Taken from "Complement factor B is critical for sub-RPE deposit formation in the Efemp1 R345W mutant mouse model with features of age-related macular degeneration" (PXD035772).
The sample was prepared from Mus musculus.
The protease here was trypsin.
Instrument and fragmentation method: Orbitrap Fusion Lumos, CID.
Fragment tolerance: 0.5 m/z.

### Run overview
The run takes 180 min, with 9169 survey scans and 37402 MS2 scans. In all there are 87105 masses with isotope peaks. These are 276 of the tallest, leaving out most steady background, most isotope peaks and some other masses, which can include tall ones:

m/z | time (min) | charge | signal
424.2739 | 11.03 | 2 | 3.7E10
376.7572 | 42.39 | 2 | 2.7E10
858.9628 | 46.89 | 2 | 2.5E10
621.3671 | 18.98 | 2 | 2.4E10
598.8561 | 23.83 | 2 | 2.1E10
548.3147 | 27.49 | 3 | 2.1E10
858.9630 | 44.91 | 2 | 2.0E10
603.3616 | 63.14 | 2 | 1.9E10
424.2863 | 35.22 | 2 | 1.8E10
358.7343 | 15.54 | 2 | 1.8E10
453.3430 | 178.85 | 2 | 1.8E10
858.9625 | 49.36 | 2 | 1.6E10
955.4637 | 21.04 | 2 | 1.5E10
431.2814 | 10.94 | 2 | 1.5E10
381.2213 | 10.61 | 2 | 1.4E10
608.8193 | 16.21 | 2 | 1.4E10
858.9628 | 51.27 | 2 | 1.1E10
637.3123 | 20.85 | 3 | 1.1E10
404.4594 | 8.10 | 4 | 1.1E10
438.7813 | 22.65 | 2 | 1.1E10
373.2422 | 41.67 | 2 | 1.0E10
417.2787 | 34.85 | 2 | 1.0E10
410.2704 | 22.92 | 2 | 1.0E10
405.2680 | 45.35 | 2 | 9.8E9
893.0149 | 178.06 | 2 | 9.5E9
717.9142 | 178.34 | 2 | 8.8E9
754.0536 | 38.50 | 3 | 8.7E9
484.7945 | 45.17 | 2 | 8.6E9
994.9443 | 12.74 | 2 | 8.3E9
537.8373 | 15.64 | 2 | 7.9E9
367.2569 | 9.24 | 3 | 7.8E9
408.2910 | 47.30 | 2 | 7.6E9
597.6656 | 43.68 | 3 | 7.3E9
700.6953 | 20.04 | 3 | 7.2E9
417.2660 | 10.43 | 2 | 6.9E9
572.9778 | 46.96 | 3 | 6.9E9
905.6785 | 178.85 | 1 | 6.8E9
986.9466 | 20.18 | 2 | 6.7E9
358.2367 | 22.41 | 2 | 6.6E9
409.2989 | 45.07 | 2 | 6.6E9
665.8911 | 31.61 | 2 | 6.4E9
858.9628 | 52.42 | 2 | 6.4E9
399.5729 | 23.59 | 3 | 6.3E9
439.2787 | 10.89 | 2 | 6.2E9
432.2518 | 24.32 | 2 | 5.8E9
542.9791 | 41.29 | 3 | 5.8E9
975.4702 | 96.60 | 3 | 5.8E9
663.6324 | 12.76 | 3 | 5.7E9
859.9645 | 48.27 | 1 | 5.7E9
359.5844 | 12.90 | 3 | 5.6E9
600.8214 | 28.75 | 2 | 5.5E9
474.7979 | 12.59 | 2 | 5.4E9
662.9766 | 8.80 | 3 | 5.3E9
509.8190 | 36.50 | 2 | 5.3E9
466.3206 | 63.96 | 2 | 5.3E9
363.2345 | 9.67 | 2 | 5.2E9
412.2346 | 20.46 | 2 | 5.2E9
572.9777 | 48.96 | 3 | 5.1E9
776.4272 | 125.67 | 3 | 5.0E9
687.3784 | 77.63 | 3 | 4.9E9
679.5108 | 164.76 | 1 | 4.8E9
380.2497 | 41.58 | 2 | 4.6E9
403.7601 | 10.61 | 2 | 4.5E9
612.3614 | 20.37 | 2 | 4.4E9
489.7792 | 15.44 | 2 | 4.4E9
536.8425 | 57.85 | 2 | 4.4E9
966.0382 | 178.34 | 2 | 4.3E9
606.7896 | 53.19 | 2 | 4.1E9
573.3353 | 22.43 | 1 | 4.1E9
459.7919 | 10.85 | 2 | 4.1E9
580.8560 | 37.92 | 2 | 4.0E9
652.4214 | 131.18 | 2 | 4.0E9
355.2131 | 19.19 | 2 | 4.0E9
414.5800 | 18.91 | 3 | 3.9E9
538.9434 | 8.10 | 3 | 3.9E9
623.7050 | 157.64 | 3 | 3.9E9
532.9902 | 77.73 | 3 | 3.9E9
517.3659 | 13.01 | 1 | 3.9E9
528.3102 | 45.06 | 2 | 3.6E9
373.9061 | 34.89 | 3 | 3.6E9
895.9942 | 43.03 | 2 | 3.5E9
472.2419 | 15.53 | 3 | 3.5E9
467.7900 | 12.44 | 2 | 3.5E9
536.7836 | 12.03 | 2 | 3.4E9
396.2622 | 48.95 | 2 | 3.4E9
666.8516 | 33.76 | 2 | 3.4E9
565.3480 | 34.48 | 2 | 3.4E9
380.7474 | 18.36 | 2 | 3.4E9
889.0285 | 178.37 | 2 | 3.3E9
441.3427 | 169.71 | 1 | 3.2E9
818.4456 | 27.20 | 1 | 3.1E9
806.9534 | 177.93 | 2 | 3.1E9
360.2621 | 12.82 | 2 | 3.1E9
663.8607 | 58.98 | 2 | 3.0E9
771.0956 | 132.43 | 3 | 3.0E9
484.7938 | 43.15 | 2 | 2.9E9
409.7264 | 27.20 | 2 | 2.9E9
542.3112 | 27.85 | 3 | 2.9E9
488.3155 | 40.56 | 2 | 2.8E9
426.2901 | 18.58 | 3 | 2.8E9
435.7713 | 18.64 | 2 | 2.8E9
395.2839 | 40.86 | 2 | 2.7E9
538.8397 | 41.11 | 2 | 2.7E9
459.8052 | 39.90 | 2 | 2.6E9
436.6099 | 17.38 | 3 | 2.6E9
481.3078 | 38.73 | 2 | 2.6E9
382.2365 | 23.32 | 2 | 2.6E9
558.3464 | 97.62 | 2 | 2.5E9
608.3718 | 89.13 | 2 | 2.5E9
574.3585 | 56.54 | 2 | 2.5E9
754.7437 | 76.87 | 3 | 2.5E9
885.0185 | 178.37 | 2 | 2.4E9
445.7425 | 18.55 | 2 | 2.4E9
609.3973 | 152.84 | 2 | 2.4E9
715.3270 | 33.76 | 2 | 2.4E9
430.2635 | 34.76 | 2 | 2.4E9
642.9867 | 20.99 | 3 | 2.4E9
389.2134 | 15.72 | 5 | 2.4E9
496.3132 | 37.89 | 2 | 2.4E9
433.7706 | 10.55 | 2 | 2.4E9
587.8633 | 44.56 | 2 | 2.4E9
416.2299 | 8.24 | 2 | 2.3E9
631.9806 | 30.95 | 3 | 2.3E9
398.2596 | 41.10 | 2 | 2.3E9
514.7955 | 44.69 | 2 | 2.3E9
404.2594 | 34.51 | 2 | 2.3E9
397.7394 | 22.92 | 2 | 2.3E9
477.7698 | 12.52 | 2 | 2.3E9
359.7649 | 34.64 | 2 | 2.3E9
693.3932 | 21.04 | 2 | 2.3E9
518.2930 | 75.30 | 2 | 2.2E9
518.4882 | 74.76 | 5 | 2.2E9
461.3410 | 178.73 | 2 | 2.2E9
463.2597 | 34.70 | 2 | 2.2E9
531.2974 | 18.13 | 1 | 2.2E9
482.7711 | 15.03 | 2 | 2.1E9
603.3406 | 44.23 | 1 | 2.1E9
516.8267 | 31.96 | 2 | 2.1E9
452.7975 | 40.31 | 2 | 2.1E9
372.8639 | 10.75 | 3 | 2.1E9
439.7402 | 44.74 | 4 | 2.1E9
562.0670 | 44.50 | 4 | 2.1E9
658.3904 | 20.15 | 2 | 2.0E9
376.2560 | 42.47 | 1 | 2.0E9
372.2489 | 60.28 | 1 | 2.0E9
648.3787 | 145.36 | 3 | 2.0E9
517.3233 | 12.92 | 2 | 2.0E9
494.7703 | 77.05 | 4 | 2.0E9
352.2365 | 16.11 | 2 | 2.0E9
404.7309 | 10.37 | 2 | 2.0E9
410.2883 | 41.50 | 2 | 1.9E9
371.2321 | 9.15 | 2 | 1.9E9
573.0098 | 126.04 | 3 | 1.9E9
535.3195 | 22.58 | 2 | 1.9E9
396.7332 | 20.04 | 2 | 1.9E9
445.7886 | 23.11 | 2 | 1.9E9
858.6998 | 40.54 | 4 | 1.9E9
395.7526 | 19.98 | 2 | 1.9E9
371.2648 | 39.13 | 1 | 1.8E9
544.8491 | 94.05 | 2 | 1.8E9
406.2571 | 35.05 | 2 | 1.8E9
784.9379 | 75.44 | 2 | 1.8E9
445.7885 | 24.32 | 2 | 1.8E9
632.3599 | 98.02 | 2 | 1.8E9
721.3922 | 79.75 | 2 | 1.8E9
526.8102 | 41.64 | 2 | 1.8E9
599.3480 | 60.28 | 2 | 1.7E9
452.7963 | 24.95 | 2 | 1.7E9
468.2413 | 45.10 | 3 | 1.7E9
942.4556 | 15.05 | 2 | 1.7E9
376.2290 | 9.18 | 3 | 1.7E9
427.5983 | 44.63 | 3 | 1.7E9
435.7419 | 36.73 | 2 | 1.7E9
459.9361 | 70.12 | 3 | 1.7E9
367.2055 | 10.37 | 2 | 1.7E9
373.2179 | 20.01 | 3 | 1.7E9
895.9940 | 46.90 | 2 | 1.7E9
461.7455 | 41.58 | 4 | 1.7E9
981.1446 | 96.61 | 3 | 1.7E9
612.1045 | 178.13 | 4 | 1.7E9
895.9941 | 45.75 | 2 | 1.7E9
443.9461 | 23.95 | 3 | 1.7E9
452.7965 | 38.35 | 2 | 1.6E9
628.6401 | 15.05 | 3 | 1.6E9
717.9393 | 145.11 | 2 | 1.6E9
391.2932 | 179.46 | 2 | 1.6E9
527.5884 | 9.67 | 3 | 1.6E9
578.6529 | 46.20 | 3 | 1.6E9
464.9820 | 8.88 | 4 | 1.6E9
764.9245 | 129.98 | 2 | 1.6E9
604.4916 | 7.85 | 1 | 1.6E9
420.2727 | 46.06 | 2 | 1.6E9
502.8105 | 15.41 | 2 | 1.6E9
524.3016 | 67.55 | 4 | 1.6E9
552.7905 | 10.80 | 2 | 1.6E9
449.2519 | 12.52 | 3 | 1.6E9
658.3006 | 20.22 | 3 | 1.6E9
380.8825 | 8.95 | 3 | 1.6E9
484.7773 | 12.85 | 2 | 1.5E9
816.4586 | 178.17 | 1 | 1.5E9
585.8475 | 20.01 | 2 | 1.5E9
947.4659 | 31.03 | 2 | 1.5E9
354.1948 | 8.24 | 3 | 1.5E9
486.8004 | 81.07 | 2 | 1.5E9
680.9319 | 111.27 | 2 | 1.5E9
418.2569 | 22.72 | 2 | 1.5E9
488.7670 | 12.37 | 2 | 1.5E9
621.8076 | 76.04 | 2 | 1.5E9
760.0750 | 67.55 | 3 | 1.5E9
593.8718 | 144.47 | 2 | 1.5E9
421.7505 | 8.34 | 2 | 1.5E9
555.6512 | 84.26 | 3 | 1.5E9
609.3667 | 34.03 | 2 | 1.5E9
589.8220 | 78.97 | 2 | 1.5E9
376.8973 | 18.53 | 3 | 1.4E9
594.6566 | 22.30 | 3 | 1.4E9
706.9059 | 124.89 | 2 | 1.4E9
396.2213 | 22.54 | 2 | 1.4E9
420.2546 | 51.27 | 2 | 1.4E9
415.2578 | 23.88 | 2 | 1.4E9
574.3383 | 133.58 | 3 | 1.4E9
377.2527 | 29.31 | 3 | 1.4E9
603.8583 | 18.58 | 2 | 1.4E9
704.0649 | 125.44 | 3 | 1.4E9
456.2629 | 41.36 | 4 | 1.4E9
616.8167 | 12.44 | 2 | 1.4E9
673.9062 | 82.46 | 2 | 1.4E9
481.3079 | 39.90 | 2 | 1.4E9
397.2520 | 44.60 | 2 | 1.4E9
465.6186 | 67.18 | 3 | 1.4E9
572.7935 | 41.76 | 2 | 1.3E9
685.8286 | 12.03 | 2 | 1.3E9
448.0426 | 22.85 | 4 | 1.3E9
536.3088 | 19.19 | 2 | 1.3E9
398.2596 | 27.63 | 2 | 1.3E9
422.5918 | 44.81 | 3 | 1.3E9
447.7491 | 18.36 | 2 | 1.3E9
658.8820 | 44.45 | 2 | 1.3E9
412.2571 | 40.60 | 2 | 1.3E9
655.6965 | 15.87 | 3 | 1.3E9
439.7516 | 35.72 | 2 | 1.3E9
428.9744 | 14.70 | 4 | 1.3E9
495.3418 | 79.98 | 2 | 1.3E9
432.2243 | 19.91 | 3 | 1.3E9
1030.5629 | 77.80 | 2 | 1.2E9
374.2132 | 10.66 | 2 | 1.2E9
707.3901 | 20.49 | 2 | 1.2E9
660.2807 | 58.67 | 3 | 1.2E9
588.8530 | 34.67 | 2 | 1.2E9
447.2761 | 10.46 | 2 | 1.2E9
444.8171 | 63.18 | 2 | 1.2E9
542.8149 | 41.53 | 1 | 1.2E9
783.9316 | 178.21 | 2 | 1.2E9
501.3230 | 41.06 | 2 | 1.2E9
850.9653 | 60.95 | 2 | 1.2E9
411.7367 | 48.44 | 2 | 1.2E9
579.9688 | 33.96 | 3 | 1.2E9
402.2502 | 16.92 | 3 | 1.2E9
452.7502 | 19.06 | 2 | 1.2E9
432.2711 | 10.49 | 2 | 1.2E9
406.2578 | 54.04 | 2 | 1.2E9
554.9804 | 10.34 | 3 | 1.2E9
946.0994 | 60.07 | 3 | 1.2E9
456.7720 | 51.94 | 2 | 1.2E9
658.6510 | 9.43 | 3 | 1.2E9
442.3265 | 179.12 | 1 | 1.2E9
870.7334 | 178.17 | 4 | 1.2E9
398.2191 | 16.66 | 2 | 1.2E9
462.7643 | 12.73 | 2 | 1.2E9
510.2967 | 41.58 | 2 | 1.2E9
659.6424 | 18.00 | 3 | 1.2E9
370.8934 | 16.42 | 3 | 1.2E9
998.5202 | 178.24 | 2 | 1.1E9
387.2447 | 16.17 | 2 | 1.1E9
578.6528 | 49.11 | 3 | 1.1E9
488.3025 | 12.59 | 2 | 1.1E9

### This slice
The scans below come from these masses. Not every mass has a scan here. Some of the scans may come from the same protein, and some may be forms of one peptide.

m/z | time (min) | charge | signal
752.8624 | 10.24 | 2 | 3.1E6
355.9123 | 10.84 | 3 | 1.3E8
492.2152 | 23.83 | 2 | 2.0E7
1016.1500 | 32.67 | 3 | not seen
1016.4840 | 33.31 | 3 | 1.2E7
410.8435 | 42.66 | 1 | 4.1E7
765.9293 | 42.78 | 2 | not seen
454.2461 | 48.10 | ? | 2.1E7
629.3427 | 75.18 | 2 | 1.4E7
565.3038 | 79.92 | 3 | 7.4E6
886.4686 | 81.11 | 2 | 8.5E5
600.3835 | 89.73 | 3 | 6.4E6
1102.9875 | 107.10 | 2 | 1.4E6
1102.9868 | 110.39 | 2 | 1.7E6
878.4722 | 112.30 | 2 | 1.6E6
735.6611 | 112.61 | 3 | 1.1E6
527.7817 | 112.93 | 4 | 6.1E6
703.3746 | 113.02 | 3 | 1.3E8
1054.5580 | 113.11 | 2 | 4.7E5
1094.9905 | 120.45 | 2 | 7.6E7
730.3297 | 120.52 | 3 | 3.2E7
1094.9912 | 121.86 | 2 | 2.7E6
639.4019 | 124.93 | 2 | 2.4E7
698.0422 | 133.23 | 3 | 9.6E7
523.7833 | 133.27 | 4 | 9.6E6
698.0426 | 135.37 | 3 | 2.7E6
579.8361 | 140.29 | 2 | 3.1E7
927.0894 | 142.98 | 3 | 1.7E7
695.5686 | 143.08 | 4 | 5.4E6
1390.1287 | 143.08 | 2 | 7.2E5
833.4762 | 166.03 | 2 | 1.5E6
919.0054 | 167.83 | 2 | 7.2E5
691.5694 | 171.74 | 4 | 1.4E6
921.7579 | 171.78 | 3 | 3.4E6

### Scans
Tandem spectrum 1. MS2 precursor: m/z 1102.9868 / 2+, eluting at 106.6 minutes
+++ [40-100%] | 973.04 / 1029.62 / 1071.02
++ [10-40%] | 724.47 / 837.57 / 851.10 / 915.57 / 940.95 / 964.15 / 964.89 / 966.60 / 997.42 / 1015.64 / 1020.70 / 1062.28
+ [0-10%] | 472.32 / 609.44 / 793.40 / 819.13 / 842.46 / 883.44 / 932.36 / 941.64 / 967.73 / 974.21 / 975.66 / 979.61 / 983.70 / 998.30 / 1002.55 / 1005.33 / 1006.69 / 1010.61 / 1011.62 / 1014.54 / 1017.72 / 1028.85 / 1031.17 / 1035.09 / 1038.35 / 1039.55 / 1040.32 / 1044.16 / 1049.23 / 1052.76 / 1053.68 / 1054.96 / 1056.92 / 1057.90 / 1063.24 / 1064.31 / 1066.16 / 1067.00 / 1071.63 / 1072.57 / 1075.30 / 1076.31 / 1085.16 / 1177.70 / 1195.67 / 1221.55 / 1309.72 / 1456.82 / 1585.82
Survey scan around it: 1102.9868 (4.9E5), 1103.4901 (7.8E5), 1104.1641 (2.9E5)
First choice: [TMT6plex]-EIHDLEQTNM[Oxidation]EDEDIE
P(correct): 99%
Could also be: none found
Matched peaks: 973.04 is b14 2+ | 1029.62 is b15 2+ | 851.10 is b12 2+ | 966.60 is b6 | 724.47 is b4 | 964.15 is b14-H2O 2+ | 1020.70 is b15-H2O 2+ | 837.57 is b5 | 1195.67 is b8 | 1309.72 is b9 | 609.44 is b3 | 967.73 is b6 iso1 | 1177.70 is b8-H2O | 1221.55 is y10-H2O | 1456.82 is b10 | 472.32 is b2 | 1585.82 is b11

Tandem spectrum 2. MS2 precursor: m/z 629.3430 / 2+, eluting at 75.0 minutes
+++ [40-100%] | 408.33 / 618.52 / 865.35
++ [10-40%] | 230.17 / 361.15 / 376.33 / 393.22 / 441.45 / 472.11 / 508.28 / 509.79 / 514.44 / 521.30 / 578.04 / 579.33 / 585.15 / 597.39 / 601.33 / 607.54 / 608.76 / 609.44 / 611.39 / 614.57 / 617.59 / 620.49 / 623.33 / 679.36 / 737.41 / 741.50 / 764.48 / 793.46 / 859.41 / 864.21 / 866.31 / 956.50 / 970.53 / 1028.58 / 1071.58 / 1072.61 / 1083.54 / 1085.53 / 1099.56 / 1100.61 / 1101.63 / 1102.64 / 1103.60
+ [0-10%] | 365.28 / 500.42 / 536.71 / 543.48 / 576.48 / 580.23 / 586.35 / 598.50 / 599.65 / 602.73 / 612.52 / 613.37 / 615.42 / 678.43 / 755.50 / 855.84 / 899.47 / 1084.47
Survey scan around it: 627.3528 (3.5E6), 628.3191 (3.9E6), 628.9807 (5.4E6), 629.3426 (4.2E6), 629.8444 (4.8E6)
First choice: [TMT6plex]-YQGYTGALR
P(correct): 90%
Could also be: none found
Matched peaks: 865.35 is y8 | 620.49 is prec-H2O 2+ | 970.53 is b7 | 1083.54 is b8 | 866.31 is y8 iso1 | 521.30 is b2 | 737.41 is y7 | 393.22 is b1 | 741.50 is b4 | 1084.47 is b8 iso1 | 365.28 is a1 | 899.47 is b6 | 500.42 is y5-NH3

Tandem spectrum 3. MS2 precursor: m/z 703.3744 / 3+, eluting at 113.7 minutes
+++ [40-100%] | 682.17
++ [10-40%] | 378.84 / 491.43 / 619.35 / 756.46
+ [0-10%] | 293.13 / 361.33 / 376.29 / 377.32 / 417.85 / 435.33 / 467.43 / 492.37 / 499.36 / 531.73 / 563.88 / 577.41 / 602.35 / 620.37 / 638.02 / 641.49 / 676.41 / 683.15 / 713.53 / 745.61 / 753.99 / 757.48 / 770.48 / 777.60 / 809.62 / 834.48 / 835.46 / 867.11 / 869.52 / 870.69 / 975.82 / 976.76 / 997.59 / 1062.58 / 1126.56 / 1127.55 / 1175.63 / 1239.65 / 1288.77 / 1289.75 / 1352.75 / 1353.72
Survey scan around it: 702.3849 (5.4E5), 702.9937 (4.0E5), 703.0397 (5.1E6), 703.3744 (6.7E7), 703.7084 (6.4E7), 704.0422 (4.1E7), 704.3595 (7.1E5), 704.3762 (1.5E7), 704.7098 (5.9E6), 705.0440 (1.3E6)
First choice: [TMT6plex]-M[Oxidation]SIQEYELIHQDK[TMT6plex]
P(correct): 99%
Could also be: none found
Matched peaks: 756.46 is y4 | 619.35 is y3 | 491.43 is y2 | 378.84 is y4 2+ | 676.41 is b9 2+ | 834.48 is b5 | 809.62 is b11 2+ | 376.29 is y1 | 1352.75 is b9 | 745.61 is b10 2+ | 1126.56 is b7 | 563.88 is b7 2+ | 1239.65 is b8 | 638.02 is y8 2+ | 869.52 is y5 | 499.36 is b6 2+ | 1353.72 is b9 iso1 | 835.46 is b5 iso1 | 870.69 is y5 iso1 | 1127.55 is b7 iso1 | 492.37 is y2 iso1 | 577.41 is b3

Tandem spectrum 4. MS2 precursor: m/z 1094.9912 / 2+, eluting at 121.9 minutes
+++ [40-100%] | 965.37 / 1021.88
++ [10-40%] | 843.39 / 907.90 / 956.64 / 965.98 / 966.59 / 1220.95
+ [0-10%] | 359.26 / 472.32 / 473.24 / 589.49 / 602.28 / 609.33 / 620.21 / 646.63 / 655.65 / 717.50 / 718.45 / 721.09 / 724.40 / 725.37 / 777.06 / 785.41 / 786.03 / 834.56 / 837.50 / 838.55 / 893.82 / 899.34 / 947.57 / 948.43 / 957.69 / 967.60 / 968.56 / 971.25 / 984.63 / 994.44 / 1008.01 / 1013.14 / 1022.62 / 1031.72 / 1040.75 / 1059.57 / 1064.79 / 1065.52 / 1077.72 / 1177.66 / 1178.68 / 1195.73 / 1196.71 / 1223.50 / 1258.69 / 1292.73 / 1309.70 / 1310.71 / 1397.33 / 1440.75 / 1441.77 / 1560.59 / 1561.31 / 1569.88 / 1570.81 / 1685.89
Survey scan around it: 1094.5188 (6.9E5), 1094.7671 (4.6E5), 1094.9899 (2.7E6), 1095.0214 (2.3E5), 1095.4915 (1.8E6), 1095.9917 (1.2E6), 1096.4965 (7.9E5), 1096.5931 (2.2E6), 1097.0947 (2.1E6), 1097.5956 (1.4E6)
Compared with scan 1, this peptide measures about 15.99 Da lighter. Shared peaks include scan 1's b2, b3, b4, b5, b8 and b9. Moved by the same mass, divided by the ion's charge: scan 1's b10 to 1440.75, b11 to 1569.88, b14 2+ to 965.37, b15 2+ to 1021.88.
First choice: [TMT6plex]-EIHDLEQTNMEDEDIE
P(correct): 99%
Could also be: none found
Matched peaks: 965.37 is b14 2+ | 1021.88 is b15 2+ | 724.40 is b4 | 1077.72 is b7-NH3 | 837.50 is b5 | 1440.75 is b10 | 1195.73 is b8 | 1309.70 is b9 | 609.33 is b3 | 838.55 is b5 iso1 | 725.37 is b4 iso1 | 1178.68 is b8-NH3 | 472.32 is b2 | 620.21 is y5 | 359.26 is b1 | 1292.73 is b9-NH3 | 602.28 is y5-H2O | 994.44 is y8 | 1223.50 is y10 | 1569.88 is b11 | 1177.66 is b8-H2O

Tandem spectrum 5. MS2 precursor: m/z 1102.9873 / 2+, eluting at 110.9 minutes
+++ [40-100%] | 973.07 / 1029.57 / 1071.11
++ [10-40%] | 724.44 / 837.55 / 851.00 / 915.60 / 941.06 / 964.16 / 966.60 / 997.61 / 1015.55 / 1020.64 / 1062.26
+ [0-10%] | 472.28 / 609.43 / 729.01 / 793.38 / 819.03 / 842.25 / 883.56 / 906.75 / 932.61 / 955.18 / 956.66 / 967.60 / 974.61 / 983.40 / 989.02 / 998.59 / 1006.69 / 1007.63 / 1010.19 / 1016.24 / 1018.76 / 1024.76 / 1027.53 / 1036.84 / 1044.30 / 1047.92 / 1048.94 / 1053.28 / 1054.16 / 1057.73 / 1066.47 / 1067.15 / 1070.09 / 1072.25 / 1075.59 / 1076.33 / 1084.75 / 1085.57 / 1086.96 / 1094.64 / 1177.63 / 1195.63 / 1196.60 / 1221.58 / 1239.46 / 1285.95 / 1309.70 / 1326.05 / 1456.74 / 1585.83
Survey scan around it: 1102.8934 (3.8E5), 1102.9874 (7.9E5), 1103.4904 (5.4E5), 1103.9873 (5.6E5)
Same precursor as scan 1, but 4 min later. Recurring here: that scan's b6, b8, b9, b10, b11, b12 2+, b14 2+ and b15 2+.
First choice: [TMT6plex]-EIHDLEQTNM[Oxidation]EDEDIE
P(correct): 99%
Could also be: none found
Matched peaks: 973.07 is b14 2+ | 1029.57 is b15 2+ | 964.16 is b14-H2O 2+ | 966.60 is b6 | 851.00 is b12 2+ | 724.44 is b4 | 1020.64 is b15-H2O 2+ | 837.55 is b5 | 1309.70 is b9 | 1195.63 is b8 | 1177.63 is b8-H2O | 609.43 is b3 | 1221.58 is y10-H2O | 1456.74 is b10 | 1239.46 is y10 | 967.60 is b6 iso1 | 1196.60 is b8 iso1 | 472.28 is b2 | 1585.83 is b11 | 1094.64 is b7

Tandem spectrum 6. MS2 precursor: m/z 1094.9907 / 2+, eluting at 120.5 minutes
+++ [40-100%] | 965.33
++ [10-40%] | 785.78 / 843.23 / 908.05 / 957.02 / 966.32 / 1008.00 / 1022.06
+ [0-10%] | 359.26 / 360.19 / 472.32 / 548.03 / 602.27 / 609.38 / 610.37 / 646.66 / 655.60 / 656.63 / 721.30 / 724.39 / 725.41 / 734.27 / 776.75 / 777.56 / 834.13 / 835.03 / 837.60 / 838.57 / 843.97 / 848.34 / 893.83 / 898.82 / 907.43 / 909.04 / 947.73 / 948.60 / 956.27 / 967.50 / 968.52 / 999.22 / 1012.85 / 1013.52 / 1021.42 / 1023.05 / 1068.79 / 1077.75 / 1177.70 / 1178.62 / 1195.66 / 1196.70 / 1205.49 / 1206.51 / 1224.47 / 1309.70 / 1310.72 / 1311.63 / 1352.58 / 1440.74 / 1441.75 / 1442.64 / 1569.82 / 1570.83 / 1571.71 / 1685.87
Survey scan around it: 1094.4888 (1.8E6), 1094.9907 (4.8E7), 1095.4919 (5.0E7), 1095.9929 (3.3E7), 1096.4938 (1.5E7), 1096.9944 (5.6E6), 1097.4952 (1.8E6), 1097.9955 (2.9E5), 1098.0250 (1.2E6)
The same precursor as scan 4. The peaks in common include that scan's b4, b5, b8, b9, b10, b11, b14 2+ and b15 2+.
First choice: [TMT6plex]-EIHDLEQTNMEDEDIE
P(correct): 99%
Could also be: none found
Matched peaks: 965.33 is b14 2+ | 843.23 is b12 2+ | 785.78 is b11 2+ | 724.39 is b4 | 1021.42 is b15 2+ | 837.60 is b5 | 1441.75 is b10 iso1 | 1440.74 is b10 | 1309.70 is b9 | 725.41 is b4 iso1 | 1310.72 is b9 iso1 | 838.57 is b5 iso1 | 1195.66 is b8 | 1196.70 is b8 iso1 | 609.38 is b3 | 1178.62 is b8-NH3 | 472.32 is b2 | 1177.70 is b8-H2O | 359.26 is b1 | 1205.49 is y10-H2O | 610.37 is b3 iso1 | 1569.82 is b11

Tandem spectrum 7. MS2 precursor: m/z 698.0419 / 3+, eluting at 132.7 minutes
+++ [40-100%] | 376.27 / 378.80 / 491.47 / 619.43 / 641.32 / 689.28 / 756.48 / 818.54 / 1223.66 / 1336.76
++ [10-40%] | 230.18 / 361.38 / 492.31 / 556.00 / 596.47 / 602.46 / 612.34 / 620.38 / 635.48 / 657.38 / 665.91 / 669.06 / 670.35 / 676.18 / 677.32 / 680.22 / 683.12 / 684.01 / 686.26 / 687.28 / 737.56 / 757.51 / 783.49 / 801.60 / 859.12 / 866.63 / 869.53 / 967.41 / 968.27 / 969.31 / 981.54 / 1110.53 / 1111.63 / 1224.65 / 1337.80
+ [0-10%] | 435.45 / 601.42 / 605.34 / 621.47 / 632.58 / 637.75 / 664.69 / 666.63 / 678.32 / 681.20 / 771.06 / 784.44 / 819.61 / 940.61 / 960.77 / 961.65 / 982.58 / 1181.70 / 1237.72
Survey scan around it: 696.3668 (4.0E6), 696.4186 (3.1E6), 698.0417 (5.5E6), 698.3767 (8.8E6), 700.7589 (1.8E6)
Compared with scan 3, this peptide measures about 16.00 Da lighter. Shared peaks include that scan's y1, y3, y4, y4 2+, y5 and y8 2+. Shifted by that mass, divided by the ion's charge: that scan's b5 to 818.54, b7 to 1110.53, b7 2+ to 556.00, b8 to 1223.66, b9 to 1336.76.
First choice: [TMT6plex]-MSIQEYELIHQDK[TMT6plex]
P(correct): 99%
Could also be: none found
Matched peaks: 619.43 is y3 | 756.48 is y4 | 491.47 is y2 or b6 2+ | 1336.76 is b9 | 818.54 is b5 | 378.80 is y4 2+ | 1223.66 is b8 | 376.27 is y1 | 689.28 is b4 | 801.60 is b11 2+ | 1110.53 is b7 | 556.00 is b7 2+ | 737.56 is b10 2+ | 859.12 is b12 2+ | 1337.80 is b9 iso1 | 869.53 is y5 | 361.38 is b1 | 620.38 is y3 iso1 | 757.51 is y4 iso1 | 1224.65 is b8 iso1 | 602.46 is y3-NH3 | 612.34 is b8 2+ | 669.06 is b9 2+ | 981.54 is b6 | 866.63 is y12 2+ | 435.45 is y5 2+ | 601.42 is y3-H2O | 819.61 is b5 iso1 | 637.75 is y8 2+

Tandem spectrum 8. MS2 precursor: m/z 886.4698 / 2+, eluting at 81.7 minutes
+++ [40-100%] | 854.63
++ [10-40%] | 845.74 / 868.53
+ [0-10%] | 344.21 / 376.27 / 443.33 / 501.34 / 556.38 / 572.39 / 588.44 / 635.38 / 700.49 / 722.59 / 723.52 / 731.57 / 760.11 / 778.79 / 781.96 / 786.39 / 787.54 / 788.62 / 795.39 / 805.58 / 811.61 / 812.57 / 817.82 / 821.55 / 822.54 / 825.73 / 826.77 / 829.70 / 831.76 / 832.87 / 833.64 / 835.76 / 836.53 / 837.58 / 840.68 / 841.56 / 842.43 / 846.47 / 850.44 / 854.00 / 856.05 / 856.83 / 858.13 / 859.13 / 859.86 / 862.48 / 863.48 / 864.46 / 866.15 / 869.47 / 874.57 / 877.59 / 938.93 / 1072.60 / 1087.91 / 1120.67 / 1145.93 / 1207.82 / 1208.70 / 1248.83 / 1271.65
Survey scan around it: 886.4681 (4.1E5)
First choice: [TMT6plex]-SALAQYQEM[Oxidation]EK[TMT6plex]
P(correct): 90%
Could also be: none found
Matched peaks: 845.74 is b6-H2O | 846.47 is b6-NH3 | 635.38 is y3-NH3 | 572.39 is b4 | 700.49 is b5 | 1271.65 is y8 | 1120.67 is b8 | 1072.60 is y6 | 376.27 is y1 | 501.34 is b3

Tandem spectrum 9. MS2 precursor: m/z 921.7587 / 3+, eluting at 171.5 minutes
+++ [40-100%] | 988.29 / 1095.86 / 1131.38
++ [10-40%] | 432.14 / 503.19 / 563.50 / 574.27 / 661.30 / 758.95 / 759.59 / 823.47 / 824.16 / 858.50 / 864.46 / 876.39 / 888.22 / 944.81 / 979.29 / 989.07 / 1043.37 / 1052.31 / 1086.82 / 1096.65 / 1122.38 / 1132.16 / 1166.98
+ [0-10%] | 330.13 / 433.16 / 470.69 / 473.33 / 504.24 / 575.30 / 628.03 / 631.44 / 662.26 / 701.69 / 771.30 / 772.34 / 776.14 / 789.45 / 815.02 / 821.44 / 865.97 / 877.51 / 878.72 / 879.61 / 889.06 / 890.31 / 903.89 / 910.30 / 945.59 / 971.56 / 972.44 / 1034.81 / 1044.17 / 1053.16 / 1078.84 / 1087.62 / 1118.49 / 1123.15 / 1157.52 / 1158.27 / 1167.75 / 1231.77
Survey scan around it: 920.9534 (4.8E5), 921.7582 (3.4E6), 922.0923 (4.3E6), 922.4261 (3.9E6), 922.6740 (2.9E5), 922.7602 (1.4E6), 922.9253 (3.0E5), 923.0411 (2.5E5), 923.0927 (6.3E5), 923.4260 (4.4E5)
First choice: [Acetyl]-MEEAASQSLEEDFEGQATHTGPK[TMT6plex]
P(correct): 99%
Could also be: none found
Matched peaks: 988.29 is y16 2+ | 1095.86 is y18 2+ | 1131.38 is y19 2+ | 888.22 is y14 2+ | 944.81 is y15 2+ | 1052.31 is y17 2+ | 503.19 is b4 | 574.27 is b5 | 1166.98 is y20 2+ | 864.46 is y22 3+ | 432.14 is b3 | 876.39 is b8 | 563.50 is y9 2+ | 758.95 is y12 2+ | 661.30 is b6 | 823.47 is y13 2+ | 628.03 is y10 2+ | 877.51 is b8 iso1 | 504.24 is b4 iso1 | 575.30 is b5 iso1 | 772.34 is b7-NH3 | 662.26 is b6 iso1 | 1118.49 is b10 | 631.44 is y4 | 789.45 is b7 | 473.33 is y2 | 771.30 is b7-H2O | 433.16 is b3 iso1

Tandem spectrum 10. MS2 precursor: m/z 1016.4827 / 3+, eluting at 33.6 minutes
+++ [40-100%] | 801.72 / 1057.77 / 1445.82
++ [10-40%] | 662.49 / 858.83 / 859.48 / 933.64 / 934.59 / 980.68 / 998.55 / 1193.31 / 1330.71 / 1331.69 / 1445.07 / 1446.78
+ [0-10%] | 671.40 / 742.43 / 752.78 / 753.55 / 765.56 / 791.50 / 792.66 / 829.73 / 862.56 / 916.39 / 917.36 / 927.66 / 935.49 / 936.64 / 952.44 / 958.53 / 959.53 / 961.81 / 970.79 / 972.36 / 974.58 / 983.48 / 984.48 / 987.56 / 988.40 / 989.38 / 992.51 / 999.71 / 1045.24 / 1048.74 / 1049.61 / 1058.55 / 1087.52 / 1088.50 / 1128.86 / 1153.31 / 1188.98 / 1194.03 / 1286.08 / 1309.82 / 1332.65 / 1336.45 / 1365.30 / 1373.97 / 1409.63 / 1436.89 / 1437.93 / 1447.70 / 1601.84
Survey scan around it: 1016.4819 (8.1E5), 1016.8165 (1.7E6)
First choice: [TMT6plex]-AQGGQASEEGADRN[Deamidated]GGPGEDAAEGQTK[TMT6plex] as its M+1 isotope
P(correct): 90%
Could also be: none found
Matched peaks: 801.72 is b14 2+ | 1445.82 is y13 | 1057.77 is b20 2+ | 1446.78 is y13 iso1 | 933.64 is y7 | 980.68 is y18 2+ | 858.83 is b16 2+ or y15 2+ | 1330.71 is b12 | 1193.31 is b23 2+ | 934.59 is y7 iso1 | 662.49 is y4 | 1087.52 is b9 | 958.53 is b8 | 1048.74 is y8 or b20-H2O 2+ | 1088.50 is b9 iso1 | 1045.24 is y19 2+ | 959.53 is b8 iso1 | 1601.84 is b14 | 1153.31 is y21 2+ | 1309.82 is y25 2+ | 671.40 is b5 | 791.50 is y5 | 862.56 is y6 | 742.43 is b6

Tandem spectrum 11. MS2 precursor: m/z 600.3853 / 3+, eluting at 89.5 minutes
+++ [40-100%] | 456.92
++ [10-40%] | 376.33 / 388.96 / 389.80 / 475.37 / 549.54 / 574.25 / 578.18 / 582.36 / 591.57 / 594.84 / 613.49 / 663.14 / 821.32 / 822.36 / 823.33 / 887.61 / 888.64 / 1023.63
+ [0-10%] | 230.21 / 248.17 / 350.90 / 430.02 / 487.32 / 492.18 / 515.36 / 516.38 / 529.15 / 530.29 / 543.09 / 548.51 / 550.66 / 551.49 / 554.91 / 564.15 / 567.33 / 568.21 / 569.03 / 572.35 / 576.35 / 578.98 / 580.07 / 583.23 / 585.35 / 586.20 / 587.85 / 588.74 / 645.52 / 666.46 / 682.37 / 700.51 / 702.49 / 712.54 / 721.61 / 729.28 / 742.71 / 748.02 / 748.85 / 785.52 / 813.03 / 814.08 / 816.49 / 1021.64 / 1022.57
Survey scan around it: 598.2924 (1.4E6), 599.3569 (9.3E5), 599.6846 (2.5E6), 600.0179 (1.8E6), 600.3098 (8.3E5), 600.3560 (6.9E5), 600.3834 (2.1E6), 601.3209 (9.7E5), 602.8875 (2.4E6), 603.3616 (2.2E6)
First choice: [TMT6plex]-IK[TMT6plex]PDANGAVVK[TMT6plex]
P(correct): 99%
Could also be: none found
Matched peaks: 456.92 is b4 2+ | 578.18 is b7 2+ | 663.14 is b9 2+ | 887.61 is y7 | 613.49 is b8 2+ | 574.25 is y3 | 549.54 is b6 2+ | 475.37 is y2 | 376.33 is y1 | 594.84 is prec-H2O 3+ | 702.49 is y5 | 700.51 is b2 | 712.54 is b10 2+ | 645.52 is y4 | 816.49 is y6

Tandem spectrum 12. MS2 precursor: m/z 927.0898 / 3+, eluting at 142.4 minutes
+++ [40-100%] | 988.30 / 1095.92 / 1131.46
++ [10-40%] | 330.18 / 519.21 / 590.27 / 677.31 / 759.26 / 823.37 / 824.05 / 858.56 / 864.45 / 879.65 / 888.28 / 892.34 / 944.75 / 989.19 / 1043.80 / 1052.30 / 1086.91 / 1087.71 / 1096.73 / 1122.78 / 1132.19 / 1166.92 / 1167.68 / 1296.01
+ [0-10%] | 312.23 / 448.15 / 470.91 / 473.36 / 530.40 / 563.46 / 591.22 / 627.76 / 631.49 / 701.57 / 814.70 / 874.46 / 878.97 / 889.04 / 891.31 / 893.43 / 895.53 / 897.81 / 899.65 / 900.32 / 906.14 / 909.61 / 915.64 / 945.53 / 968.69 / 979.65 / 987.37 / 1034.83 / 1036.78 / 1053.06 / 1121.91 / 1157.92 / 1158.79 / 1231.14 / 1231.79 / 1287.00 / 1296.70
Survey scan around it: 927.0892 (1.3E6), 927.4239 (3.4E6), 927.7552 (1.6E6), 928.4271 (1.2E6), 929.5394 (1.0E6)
Against scan 9, the neutral mass is about 15.99 Da heavier. Shared peaks include that scan's y13 2+, y14 2+, y15 2+, y16 2+, y17 2+, y18 2+, y19 2+ and y20 2+. Moved by the same mass: scan 9's b3 to 448.15, b4 to 519.21, b5 to 590.27, b6 to 677.31, b8 to 892.34.
First choice: [Acetyl]-M[Oxidation]EEAASQSLEEDFEGQATHTGPK[TMT6plex]
P(correct): 99%
Could also be: none found
Matched peaks: 1095.92 is y18 2+ | 988.30 is y16 2+ | 1131.46 is y19 2+ | 1166.92 is y20 2+ | 888.28 is y14 2+ | 1052.30 is y17 2+ | 864.45 is y22 3+ or a8 | 944.75 is y15 2+ | 519.21 is b4 | 590.27 is b5 | 1296.01 is y22 2+ | 759.26 is y12 2+ | 677.31 is b6 | 892.34 is b8 | 823.37 is y13 2+ | 470.91 is y7 2+ | 563.46 is y9 2+ | 448.15 is b3 | 987.37 is b9-H2O | 591.22 is b5 iso1 | 701.57 is y11 2+ | 878.97 is y14-H2O 2+ | 893.43 is b8 iso1 | 1231.14 is y21 2+ | 874.46 is b8-H2O | 631.49 is y4 | 473.36 is y2 | 530.40 is y3

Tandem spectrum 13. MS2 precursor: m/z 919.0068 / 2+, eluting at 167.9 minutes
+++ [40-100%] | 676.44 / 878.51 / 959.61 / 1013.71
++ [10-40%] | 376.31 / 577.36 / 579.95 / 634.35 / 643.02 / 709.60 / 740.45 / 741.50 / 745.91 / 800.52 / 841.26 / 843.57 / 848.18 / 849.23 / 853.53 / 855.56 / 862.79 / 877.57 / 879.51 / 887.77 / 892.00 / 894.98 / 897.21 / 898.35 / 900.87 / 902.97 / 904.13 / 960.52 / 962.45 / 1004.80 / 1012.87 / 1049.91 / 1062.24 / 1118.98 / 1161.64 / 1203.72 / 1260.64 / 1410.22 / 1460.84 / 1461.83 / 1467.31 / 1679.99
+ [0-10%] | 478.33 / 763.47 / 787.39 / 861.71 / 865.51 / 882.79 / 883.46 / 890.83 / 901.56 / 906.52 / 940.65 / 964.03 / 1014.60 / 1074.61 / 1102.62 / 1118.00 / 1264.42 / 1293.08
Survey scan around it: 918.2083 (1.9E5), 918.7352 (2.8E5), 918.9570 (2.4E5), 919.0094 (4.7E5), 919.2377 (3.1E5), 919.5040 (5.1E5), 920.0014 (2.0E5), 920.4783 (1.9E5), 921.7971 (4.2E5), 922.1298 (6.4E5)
First choice: [TMT6plex]-FTVVSDPLDEEK[TMT6plex]
P(correct): 99%
Could also be: none found
Matched peaks: 959.61 is y6 | 878.51 is b6 | 676.44 is b4 | 634.35 is y3 | 1161.64 is y8 | 960.52 is y6 iso1 | 1203.72 is b9 | 879.51 is b6 iso1 | 1260.64 is y9 | 577.36 is b3 | 376.31 is y1 | 1460.84 is y11 | 478.33 is b2 | 1074.61 is y7 | 763.47 is b5

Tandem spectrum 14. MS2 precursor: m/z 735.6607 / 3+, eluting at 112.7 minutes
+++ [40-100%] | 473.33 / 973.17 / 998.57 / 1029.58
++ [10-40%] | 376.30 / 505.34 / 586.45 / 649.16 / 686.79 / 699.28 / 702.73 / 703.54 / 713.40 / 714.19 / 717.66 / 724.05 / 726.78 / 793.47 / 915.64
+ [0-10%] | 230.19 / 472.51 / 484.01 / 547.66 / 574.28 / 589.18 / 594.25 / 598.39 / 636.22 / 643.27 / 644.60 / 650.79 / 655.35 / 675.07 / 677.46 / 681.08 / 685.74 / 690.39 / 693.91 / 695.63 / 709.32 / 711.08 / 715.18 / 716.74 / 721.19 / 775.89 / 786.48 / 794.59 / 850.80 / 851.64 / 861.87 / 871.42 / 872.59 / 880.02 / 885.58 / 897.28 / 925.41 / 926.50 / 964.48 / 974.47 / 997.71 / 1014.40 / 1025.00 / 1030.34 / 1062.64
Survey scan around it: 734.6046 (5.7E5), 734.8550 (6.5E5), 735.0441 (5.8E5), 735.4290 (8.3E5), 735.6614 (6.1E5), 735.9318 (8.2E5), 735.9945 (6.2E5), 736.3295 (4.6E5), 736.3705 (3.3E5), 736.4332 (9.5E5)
Same neutral mass as scan 5, in a different charge state, but 2 min later. The peaks in common include that scan's b2, b14 2+ and b15 2+.
First choice: [TMT6plex]-EIHDLEQTNM[Oxidation]EDEDIE
P(correct): 99%
Could also be: none found
Matched peaks: 973.17 is b14 2+ | 1029.58 is b15 2+ | 376.30 is y3 | 505.34 is y4 | 915.64 is b13 2+ | 793.47 is b11 2+ | 472.51 is b2 | 598.39 is b8 2+

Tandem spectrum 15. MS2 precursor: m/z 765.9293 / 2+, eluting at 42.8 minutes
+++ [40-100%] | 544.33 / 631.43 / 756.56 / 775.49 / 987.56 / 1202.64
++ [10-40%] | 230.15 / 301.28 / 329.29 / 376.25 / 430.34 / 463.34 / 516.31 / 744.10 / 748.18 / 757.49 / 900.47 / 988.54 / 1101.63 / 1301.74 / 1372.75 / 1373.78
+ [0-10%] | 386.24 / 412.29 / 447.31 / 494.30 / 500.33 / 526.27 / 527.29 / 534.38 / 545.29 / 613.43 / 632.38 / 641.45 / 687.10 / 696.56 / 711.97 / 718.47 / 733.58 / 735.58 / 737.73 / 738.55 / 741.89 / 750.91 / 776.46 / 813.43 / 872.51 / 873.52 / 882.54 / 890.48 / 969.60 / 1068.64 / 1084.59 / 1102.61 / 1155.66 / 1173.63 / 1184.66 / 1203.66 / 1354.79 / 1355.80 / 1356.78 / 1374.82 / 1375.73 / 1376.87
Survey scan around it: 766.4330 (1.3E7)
First choice: [TMT6plex]-VTNPDGSPASK[TMT6plex]
P(correct): 99%
Could also be: none found
Matched peaks: 987.56 is y8 | 775.49 is y6 | 631.43 is y4 | 544.33 is b3 | 1202.64 is y10 | 900.47 is b7 | 329.29 is b1 | 1101.63 is y9 | 430.34 is b2 | 463.34 is y2 | 301.28 is a1 | 516.31 is a3 or y3-H2O | 376.25 is y1 | 988.54 is y8 iso1 | 718.47 is y5 | 526.27 is b3-H2O | 890.48 is y7 | 813.43 is b6 | 872.51 is y7-H2O or a7 | 1155.66 is b10 | 776.46 is y6 iso1 | 1068.64 is b9 | 545.29 is b3 iso1 | 882.54 is b7-H2O | 641.45 is b4 | 1203.66 is y10 iso1 | 1084.59 is y9-NH3 | 632.38 is y4 iso1 | 1184.66 is y10-H2O | 494.30 is y8 2+ | 534.38 is y3 | 412.29 is b2-H2O | 1102.61 is y9 iso1

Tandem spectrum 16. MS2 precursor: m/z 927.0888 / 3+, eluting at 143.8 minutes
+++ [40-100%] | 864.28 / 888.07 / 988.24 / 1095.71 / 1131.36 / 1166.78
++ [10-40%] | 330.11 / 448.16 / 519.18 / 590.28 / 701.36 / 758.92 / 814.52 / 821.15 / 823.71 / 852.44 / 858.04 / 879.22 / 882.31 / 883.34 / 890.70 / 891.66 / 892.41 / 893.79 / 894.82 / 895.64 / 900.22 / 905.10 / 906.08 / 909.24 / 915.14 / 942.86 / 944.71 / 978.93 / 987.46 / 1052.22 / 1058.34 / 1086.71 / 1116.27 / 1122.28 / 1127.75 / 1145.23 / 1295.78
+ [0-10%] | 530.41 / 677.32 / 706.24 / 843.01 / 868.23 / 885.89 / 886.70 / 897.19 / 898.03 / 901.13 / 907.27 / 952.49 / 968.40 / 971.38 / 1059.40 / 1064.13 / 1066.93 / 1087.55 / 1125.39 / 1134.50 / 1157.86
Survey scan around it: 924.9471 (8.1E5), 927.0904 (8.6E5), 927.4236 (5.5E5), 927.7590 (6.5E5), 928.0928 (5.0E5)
Same precursor as scan 12. The peaks in common include that scan's y14 2+, y15 2+, y16 2+, y17 2+, y18 2+, y19 2+, y20 2+ and y22 2+.
First choice: [Acetyl]-M[Oxidation]EEAASQSLEEDFEGQATHTGPK[TMT6plex]
P(correct): 99%
Could also be: none found
Matched peaks: 1095.71 is y18 2+ | 988.24 is y16 2+ | 1131.36 is y19 2+ | 1166.78 is y20 2+ | 864.28 is y22 3+ | 888.07 is y14 2+ | 1295.78 is y22 2+ | 1052.22 is y17 2+ | 823.71 is y13 2+ | 590.28 is b5 | 852.44 is y6-NH3 | 519.18 is b4 | 758.92 is y12 2+ | 944.71 is y15 2+ | 892.41 is b8 | 987.46 is b9-H2O | 448.16 is b3 | 701.36 is y11 2+ | 1145.23 is b21-H2O 2+ | 1134.50 is b10 | 677.32 is b6 | 530.41 is y3

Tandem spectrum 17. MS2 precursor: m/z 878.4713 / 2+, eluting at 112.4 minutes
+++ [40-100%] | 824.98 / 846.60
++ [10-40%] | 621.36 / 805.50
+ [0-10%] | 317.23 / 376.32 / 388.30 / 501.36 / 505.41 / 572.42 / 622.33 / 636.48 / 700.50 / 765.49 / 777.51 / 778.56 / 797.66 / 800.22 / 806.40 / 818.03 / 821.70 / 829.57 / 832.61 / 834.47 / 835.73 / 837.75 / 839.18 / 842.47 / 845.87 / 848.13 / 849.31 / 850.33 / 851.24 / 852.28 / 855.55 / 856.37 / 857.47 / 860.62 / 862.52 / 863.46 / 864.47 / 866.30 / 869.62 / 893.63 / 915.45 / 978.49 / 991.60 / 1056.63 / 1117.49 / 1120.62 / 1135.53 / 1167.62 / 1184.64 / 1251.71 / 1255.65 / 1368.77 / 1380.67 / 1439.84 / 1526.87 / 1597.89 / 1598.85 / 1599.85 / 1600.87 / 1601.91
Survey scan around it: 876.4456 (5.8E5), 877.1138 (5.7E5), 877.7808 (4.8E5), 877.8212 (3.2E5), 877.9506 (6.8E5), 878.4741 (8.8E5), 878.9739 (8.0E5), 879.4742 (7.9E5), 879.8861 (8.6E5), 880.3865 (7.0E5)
Compared with scan 8, this peptide measures about 16.00 Da lighter. Recurring here: that scan's b3, b4, b5, b8 and y1. Moved by the same mass: scan 8's y6 to 1056.63, y8 to 1255.65.
First choice: [TMT6plex]-SALAQYQEMEK[TMT6plex]
P(correct): 99%
Could also be: none found
Matched peaks: 846.60 is b6-NH3 | 869.62 is prec-H2O 2+ | 1056.63 is y6 | 1255.65 is y8 | 700.50 is b5 | 501.36 is b3 | 1380.67 is b10 | 1120.62 is b8 | 1184.64 is y7 | 376.32 is y1 | 636.48 is y3 | 863.46 is b6 | 388.30 is b2 | 1368.77 is y9 | 572.42 is b4 | 765.49 is y4 | 991.60 is b7 | 893.63 is y5 | 864.47 is b6 iso1 | 1439.84 is y10 | 1251.71 is b9 | 1167.62 is y7-NH3 | 317.23 is b1 | 505.41 is y2

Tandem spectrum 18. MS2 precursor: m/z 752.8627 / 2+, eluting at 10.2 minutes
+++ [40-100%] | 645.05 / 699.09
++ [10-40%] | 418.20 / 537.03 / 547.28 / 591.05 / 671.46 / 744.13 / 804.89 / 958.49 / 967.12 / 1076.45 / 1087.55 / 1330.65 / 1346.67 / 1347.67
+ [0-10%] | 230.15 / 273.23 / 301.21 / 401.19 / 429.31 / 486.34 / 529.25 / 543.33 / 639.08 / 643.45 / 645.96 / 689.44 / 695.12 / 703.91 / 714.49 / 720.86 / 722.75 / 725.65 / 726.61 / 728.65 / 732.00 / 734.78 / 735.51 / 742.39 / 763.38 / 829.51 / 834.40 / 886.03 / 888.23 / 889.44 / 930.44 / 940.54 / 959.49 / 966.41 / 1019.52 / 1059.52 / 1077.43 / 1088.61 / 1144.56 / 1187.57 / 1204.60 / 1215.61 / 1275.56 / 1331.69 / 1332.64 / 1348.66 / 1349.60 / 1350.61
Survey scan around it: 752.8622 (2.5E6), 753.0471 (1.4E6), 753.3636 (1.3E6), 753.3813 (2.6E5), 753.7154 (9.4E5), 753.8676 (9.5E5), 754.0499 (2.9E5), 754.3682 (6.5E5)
First choice: [TMT6plex]-AQGGQASEEGADR
P(correct): 99%
Could also be: none found
Matched peaks: 1330.65 is b12 | 1087.55 is b9 | 958.49 is b8 | 1076.45 is y11 | 744.13 is prec-H2O 2+ | 418.20 is y4 | 547.28 is y5 | 671.46 is b5 | 1204.60 is y12 | 429.31 is b2 | 829.51 is b7 | 301.21 is b1 | 1215.61 is b11 | 1331.69 is b12 iso1 | 742.39 is b6 | 834.40 is y8 | 543.33 is b4 | 763.38 is y7 | 1019.52 is y10 | 714.49 is a6 | 529.25 is y5-H2O | 486.34 is b3 | 1088.61 is b9 iso1 | 643.45 is a5 | 1144.56 is b10 | 959.49 is b8 iso1 | 1077.43 is y11 iso1 | 940.54 is b8-H2O

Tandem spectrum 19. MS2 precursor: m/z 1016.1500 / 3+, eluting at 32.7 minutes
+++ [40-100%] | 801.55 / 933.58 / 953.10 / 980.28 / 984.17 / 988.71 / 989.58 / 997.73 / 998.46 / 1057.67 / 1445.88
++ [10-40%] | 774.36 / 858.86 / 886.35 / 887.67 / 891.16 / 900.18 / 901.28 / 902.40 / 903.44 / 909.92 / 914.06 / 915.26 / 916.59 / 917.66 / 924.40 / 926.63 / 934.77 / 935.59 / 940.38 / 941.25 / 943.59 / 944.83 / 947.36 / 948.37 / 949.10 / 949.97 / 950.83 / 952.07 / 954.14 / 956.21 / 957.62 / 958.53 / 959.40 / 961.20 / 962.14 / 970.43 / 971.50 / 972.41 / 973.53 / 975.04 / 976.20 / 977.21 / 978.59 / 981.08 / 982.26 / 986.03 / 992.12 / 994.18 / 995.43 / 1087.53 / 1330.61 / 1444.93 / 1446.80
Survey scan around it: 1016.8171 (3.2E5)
Against scan 18, the neutral mass is about 1541.72 Da heavier. Shared peaks include scan 18's b8, b9 and b12.
First choice: [TMT6plex]-AQGGQASEEGADRN[Deamidated]GGPGEDAAEGQTK[TMT6plex]
P(correct): 50%
Could also be: other, 50%
Matched peaks: 801.55 is b14 2+ | 1445.88 is y13 | 1057.67 is b20 2+ | 980.28 is y18 2+ | 933.58 is y7 | 1446.80 is y13 iso1 | 1330.61 is b12 | 934.77 is y7 iso1 | 858.86 is y15 2+ or b16 2+ | 1087.53 is b9 | 916.59 is y16 2+ or y7-NH3 | 958.53 is b8

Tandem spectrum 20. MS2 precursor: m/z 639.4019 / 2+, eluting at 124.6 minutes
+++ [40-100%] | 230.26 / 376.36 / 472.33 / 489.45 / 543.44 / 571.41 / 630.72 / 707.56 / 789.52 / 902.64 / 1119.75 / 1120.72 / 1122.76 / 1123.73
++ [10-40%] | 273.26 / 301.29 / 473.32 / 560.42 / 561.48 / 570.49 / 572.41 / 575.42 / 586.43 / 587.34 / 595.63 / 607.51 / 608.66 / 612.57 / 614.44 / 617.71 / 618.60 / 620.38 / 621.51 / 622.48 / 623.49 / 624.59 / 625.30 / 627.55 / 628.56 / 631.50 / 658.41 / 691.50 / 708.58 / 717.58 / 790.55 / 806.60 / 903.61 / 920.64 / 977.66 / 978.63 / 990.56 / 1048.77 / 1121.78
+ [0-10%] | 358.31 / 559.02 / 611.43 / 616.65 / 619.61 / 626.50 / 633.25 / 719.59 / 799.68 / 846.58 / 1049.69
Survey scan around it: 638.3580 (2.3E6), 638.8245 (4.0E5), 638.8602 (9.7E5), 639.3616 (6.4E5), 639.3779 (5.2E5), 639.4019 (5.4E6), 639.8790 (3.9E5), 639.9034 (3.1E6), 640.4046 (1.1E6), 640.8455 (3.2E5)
First choice: [TMT6plex]-AGNVAFLK[TMT6plex]
P(correct): 98%
Could also be: none found
Matched peaks: 707.56 is y4 | 630.72 is prec-H2O 2+ | 376.36 is y1 | 571.41 is b4 | 472.33 is b3 | 789.52 is b6 | 902.64 is b7 | 489.45 is y2 | 977.66 is y7 | 806.60 is y5 | 920.64 is y6 | 473.32 is b3 iso1 | 301.29 is b1 | 708.58 is y4 iso1 | 790.55 is b6 iso1 | 978.63 is y7 iso1 | 614.44 is a5 | 273.26 is a1 | 572.41 is b4 iso1 | 358.31 is b2

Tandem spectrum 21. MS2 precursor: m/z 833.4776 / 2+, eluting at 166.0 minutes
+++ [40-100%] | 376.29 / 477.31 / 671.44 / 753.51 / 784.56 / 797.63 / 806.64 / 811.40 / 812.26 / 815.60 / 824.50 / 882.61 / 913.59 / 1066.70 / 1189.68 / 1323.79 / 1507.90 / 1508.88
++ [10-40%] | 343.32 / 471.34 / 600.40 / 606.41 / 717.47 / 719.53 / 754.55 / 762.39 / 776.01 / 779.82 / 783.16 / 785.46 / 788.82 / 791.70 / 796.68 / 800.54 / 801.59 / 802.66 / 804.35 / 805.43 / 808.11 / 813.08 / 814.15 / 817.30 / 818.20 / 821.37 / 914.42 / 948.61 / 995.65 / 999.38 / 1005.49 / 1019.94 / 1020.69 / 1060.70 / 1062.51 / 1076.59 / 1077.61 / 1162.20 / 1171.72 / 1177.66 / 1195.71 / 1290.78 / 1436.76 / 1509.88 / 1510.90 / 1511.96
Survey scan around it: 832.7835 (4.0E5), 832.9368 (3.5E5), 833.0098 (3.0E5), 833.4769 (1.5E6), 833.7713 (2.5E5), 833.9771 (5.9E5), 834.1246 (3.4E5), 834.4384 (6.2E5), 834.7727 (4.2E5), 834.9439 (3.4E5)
First choice: [TMT6plex]-LQEALEFETK[TMT6plex]
P(correct): 99%
Could also be: none found
Matched peaks: 913.59 is b6 | 753.51 is y4 | 1189.68 is b8 | 784.56 is b5 | 1066.70 is y7 | 477.31 is y2 | 1323.79 is y9 | 671.44 is b4 | 882.61 is y5 | 824.50 is prec-H2O 2+ | 376.29 is y1 | 600.40 is b3 | 995.65 is y6 | 1195.71 is y8 | 471.34 is b2 | 606.41 is y3 | 1060.70 is b7 | 1171.72 is b8-H2O | 785.46 is b5 iso1 | 754.55 is y4 iso1 | 343.32 is b1 | 1290.78 is b9 | 1177.66 is y8-H2O | 914.42 is b6 iso1

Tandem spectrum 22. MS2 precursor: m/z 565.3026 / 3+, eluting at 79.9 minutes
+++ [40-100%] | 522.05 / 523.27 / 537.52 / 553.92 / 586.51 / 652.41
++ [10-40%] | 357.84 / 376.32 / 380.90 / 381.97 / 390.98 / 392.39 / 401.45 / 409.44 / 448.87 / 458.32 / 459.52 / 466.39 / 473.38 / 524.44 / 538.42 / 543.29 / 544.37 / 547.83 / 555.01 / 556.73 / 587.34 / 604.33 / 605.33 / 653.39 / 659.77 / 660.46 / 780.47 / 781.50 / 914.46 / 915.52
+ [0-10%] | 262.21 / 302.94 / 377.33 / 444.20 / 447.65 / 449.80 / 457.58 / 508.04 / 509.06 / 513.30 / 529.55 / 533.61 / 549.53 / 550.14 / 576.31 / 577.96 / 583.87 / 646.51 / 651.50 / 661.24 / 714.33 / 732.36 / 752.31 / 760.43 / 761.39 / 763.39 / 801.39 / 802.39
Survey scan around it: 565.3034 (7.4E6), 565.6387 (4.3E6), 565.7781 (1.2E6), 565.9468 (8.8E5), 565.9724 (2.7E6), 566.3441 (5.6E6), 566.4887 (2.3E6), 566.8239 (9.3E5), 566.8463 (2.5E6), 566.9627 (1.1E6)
First choice: [TMT6plex]-HM[Oxidation]EASLQEFK[TMT6plex]
P(correct): 95%
Could also be: none found
Matched peaks: 586.51 is b8 2+ | 522.05 is b7 2+ | 652.41 is y3 | 376.32 is y1 | 448.87 is b6-H2O 2+ | 653.39 is y3 iso1 | 392.39 is b5-H2O 2+ | 780.47 is y4 | 914.46 is b6 | 659.77 is b9 2+ | 401.45 is b5 2+ | 357.84 is b4 2+ | 390.98 is y4 2+ | 915.52 is b6 iso1 | 781.50 is y4 iso1 | 801.39 is b5 | 377.33 is y1 iso1 | 763.39 is y4-NH3 | 262.21 is y2 2+ | 714.33 is b4

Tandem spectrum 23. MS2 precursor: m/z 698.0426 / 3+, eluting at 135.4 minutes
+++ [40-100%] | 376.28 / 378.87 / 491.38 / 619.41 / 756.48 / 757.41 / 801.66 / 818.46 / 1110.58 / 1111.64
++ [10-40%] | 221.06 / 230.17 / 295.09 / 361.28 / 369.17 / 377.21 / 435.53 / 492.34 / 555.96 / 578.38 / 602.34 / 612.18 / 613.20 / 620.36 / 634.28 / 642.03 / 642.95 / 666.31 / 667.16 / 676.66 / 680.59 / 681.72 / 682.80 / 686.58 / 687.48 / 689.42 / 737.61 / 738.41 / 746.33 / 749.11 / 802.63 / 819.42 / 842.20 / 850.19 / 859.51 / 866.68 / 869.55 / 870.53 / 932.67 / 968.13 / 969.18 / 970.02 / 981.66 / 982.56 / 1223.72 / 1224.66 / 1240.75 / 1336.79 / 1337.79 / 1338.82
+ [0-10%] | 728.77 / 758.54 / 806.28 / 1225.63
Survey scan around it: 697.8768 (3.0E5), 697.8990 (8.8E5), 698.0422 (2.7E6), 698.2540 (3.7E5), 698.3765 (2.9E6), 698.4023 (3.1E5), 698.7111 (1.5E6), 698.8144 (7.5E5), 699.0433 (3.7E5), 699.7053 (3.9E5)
The same precursor as scan 7, but 3 min later. Shared peaks include that scan's b11 2+, y1, y3, y4, y4 2+, y5, y5 2+ and y12 2+.
First choice: [TMT6plex]-MSIQEYELIHQDK[TMT6plex]
P(correct): 99%
Could also be: none found
Matched peaks: 756.48 is y4 | 619.41 is y3 | 491.38 is y2 | 378.87 is y4 2+ | 376.28 is y1 | 818.46 is b5 | 1110.58 is b7 | 801.66 is b11 2+ | 757.41 is y4 iso1 | 555.96 is b7 2+ | 1223.72 is b8 | 1337.79 is b9 iso1 | 620.36 is y3 iso1 | 1336.79 is b9 | 1224.66 is b8 iso1 | 689.42 is b4 | 737.61 is b10 2+ | 819.42 is b5 iso1 | 492.34 is y2 iso1 | 361.28 is b1 | 377.21 is y1 iso1 | 869.55 is y5 | 850.19 is b12-H2O 2+ | 435.53 is y5 2+ | 602.34 is y3-NH3 | 866.68 is y12 2+ | 981.66 is b6

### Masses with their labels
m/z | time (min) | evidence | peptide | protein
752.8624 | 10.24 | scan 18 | [TMT6plex]-AQGGQASEEGADR | Lyar
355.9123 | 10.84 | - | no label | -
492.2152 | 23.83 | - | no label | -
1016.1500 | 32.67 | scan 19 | [TMT6plex]-AQGGQASEEGADRN[Deamidated]GGPGEDAAEGQTK[TMT6plex] (uncertain) | Lyar, if the peptide is right
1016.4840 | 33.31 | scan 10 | [TMT6plex]-AQGGQASEEGADRN[Deamidated]GGPGEDAAEGQTK[TMT6plex] as its M+1 isotope | Lyar
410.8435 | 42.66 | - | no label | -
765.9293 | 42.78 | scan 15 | [TMT6plex]-VTNPDGSPASK[TMT6plex] | C3
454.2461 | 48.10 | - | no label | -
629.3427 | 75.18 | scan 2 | [TMT6plex]-YQGYTGALR | Ltf
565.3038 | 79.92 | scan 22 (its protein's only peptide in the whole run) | [TMT6plex]-HM[Oxidation]EASLQEFK[TMT6plex] | Igfbp5 (rests on one peptide)
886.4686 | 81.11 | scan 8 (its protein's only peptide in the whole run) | [TMT6plex]-SALAQYQEM[Oxidation]EK[TMT6plex] | Bbs4 (rests on one peptide)
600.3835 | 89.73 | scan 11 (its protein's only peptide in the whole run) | [TMT6plex]-IK[TMT6plex]PDANGAVVK[TMT6plex] | Ddx19b (rests on one peptide)
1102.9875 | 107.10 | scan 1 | [TMT6plex]-EIHDLEQTNM[Oxidation]EDEDIE | Pdc
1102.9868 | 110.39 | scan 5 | [TMT6plex]-EIHDLEQTNM[Oxidation]EDEDIE | Pdc
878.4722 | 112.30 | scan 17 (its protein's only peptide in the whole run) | [TMT6plex]-SALAQYQEMEK[TMT6plex] | Bbs4 (rests on one peptide)
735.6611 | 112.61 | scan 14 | [TMT6plex]-EIHDLEQTNM[Oxidation]EDEDIE | Pdc
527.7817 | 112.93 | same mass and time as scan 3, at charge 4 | [TMT6plex]-M[Oxidation]SIQEYELIHQDK[TMT6plex] | Pdc
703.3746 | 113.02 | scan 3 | [TMT6plex]-M[Oxidation]SIQEYELIHQDK[TMT6plex] | Pdc
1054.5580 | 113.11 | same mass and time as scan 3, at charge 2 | [TMT6plex]-M[Oxidation]SIQEYELIHQDK[TMT6plex] | Pdc
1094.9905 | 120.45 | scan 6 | [TMT6plex]-EIHDLEQTNMEDEDIE | Pdc
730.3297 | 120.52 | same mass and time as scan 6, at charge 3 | [TMT6plex]-EIHDLEQTNMEDEDIE | Pdc
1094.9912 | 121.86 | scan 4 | [TMT6plex]-EIHDLEQTNMEDEDIE | Pdc
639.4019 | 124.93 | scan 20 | [TMT6plex]-AGNVAFLK[TMT6plex] | Ltf
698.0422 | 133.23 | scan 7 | [TMT6plex]-MSIQEYELIHQDK[TMT6plex] | Pdc
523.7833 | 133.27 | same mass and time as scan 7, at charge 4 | [TMT6plex]-MSIQEYELIHQDK[TMT6plex] | Pdc
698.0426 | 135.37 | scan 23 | [TMT6plex]-MSIQEYELIHQDK[TMT6plex] | Pdc
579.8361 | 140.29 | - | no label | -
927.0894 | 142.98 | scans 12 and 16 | [Acetyl]-M[Oxidation]EEAASQSLEEDFEGQATHTGPK[TMT6plex] | Pdc
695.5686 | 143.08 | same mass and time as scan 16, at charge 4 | [Acetyl]-M[Oxidation]EEAASQSLEEDFEGQATHTGPK[TMT6plex] | Pdc
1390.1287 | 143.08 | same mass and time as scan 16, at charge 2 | [Acetyl]-M[Oxidation]EEAASQSLEEDFEGQATHTGPK[TMT6plex] | Pdc
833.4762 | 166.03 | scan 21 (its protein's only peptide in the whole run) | [TMT6plex]-LQEALEFETK[TMT6plex] | Dach1 (rests on one peptide)
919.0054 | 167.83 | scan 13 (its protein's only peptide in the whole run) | [TMT6plex]-FTVVSDPLDEEK[TMT6plex] | Rpgrip1 (rests on one peptide)
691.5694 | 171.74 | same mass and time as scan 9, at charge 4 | [Acetyl]-MEEAASQSLEEDFEGQATHTGPK[TMT6plex] | Pdc
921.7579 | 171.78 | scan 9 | [Acetyl]-MEEAASQSLEEDFEGQATHTGPK[TMT6plex] | Pdc

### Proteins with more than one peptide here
- Scans 1, 3, 4, 5, 6, 7, 9, 12, 14, 16 and 23: 3 peptides of Phosducin (Pdc, Q9QW08). These scans cover residues 1-23, 70-82 and 229-244 of its 244 residues.
- Scans 2 and 20: 2 peptides of Lactotransferrin (Ltf, P08071). These scans cover residues 541-549 and 555-562 of its 707 residues.
- Scans 10 and 18: 2 peptides of Cell growth-regulating nucleolar protein (Lyar, Q08288). These scans cover residues 247-273 of its 388 residues. Scan 19 may belong here too.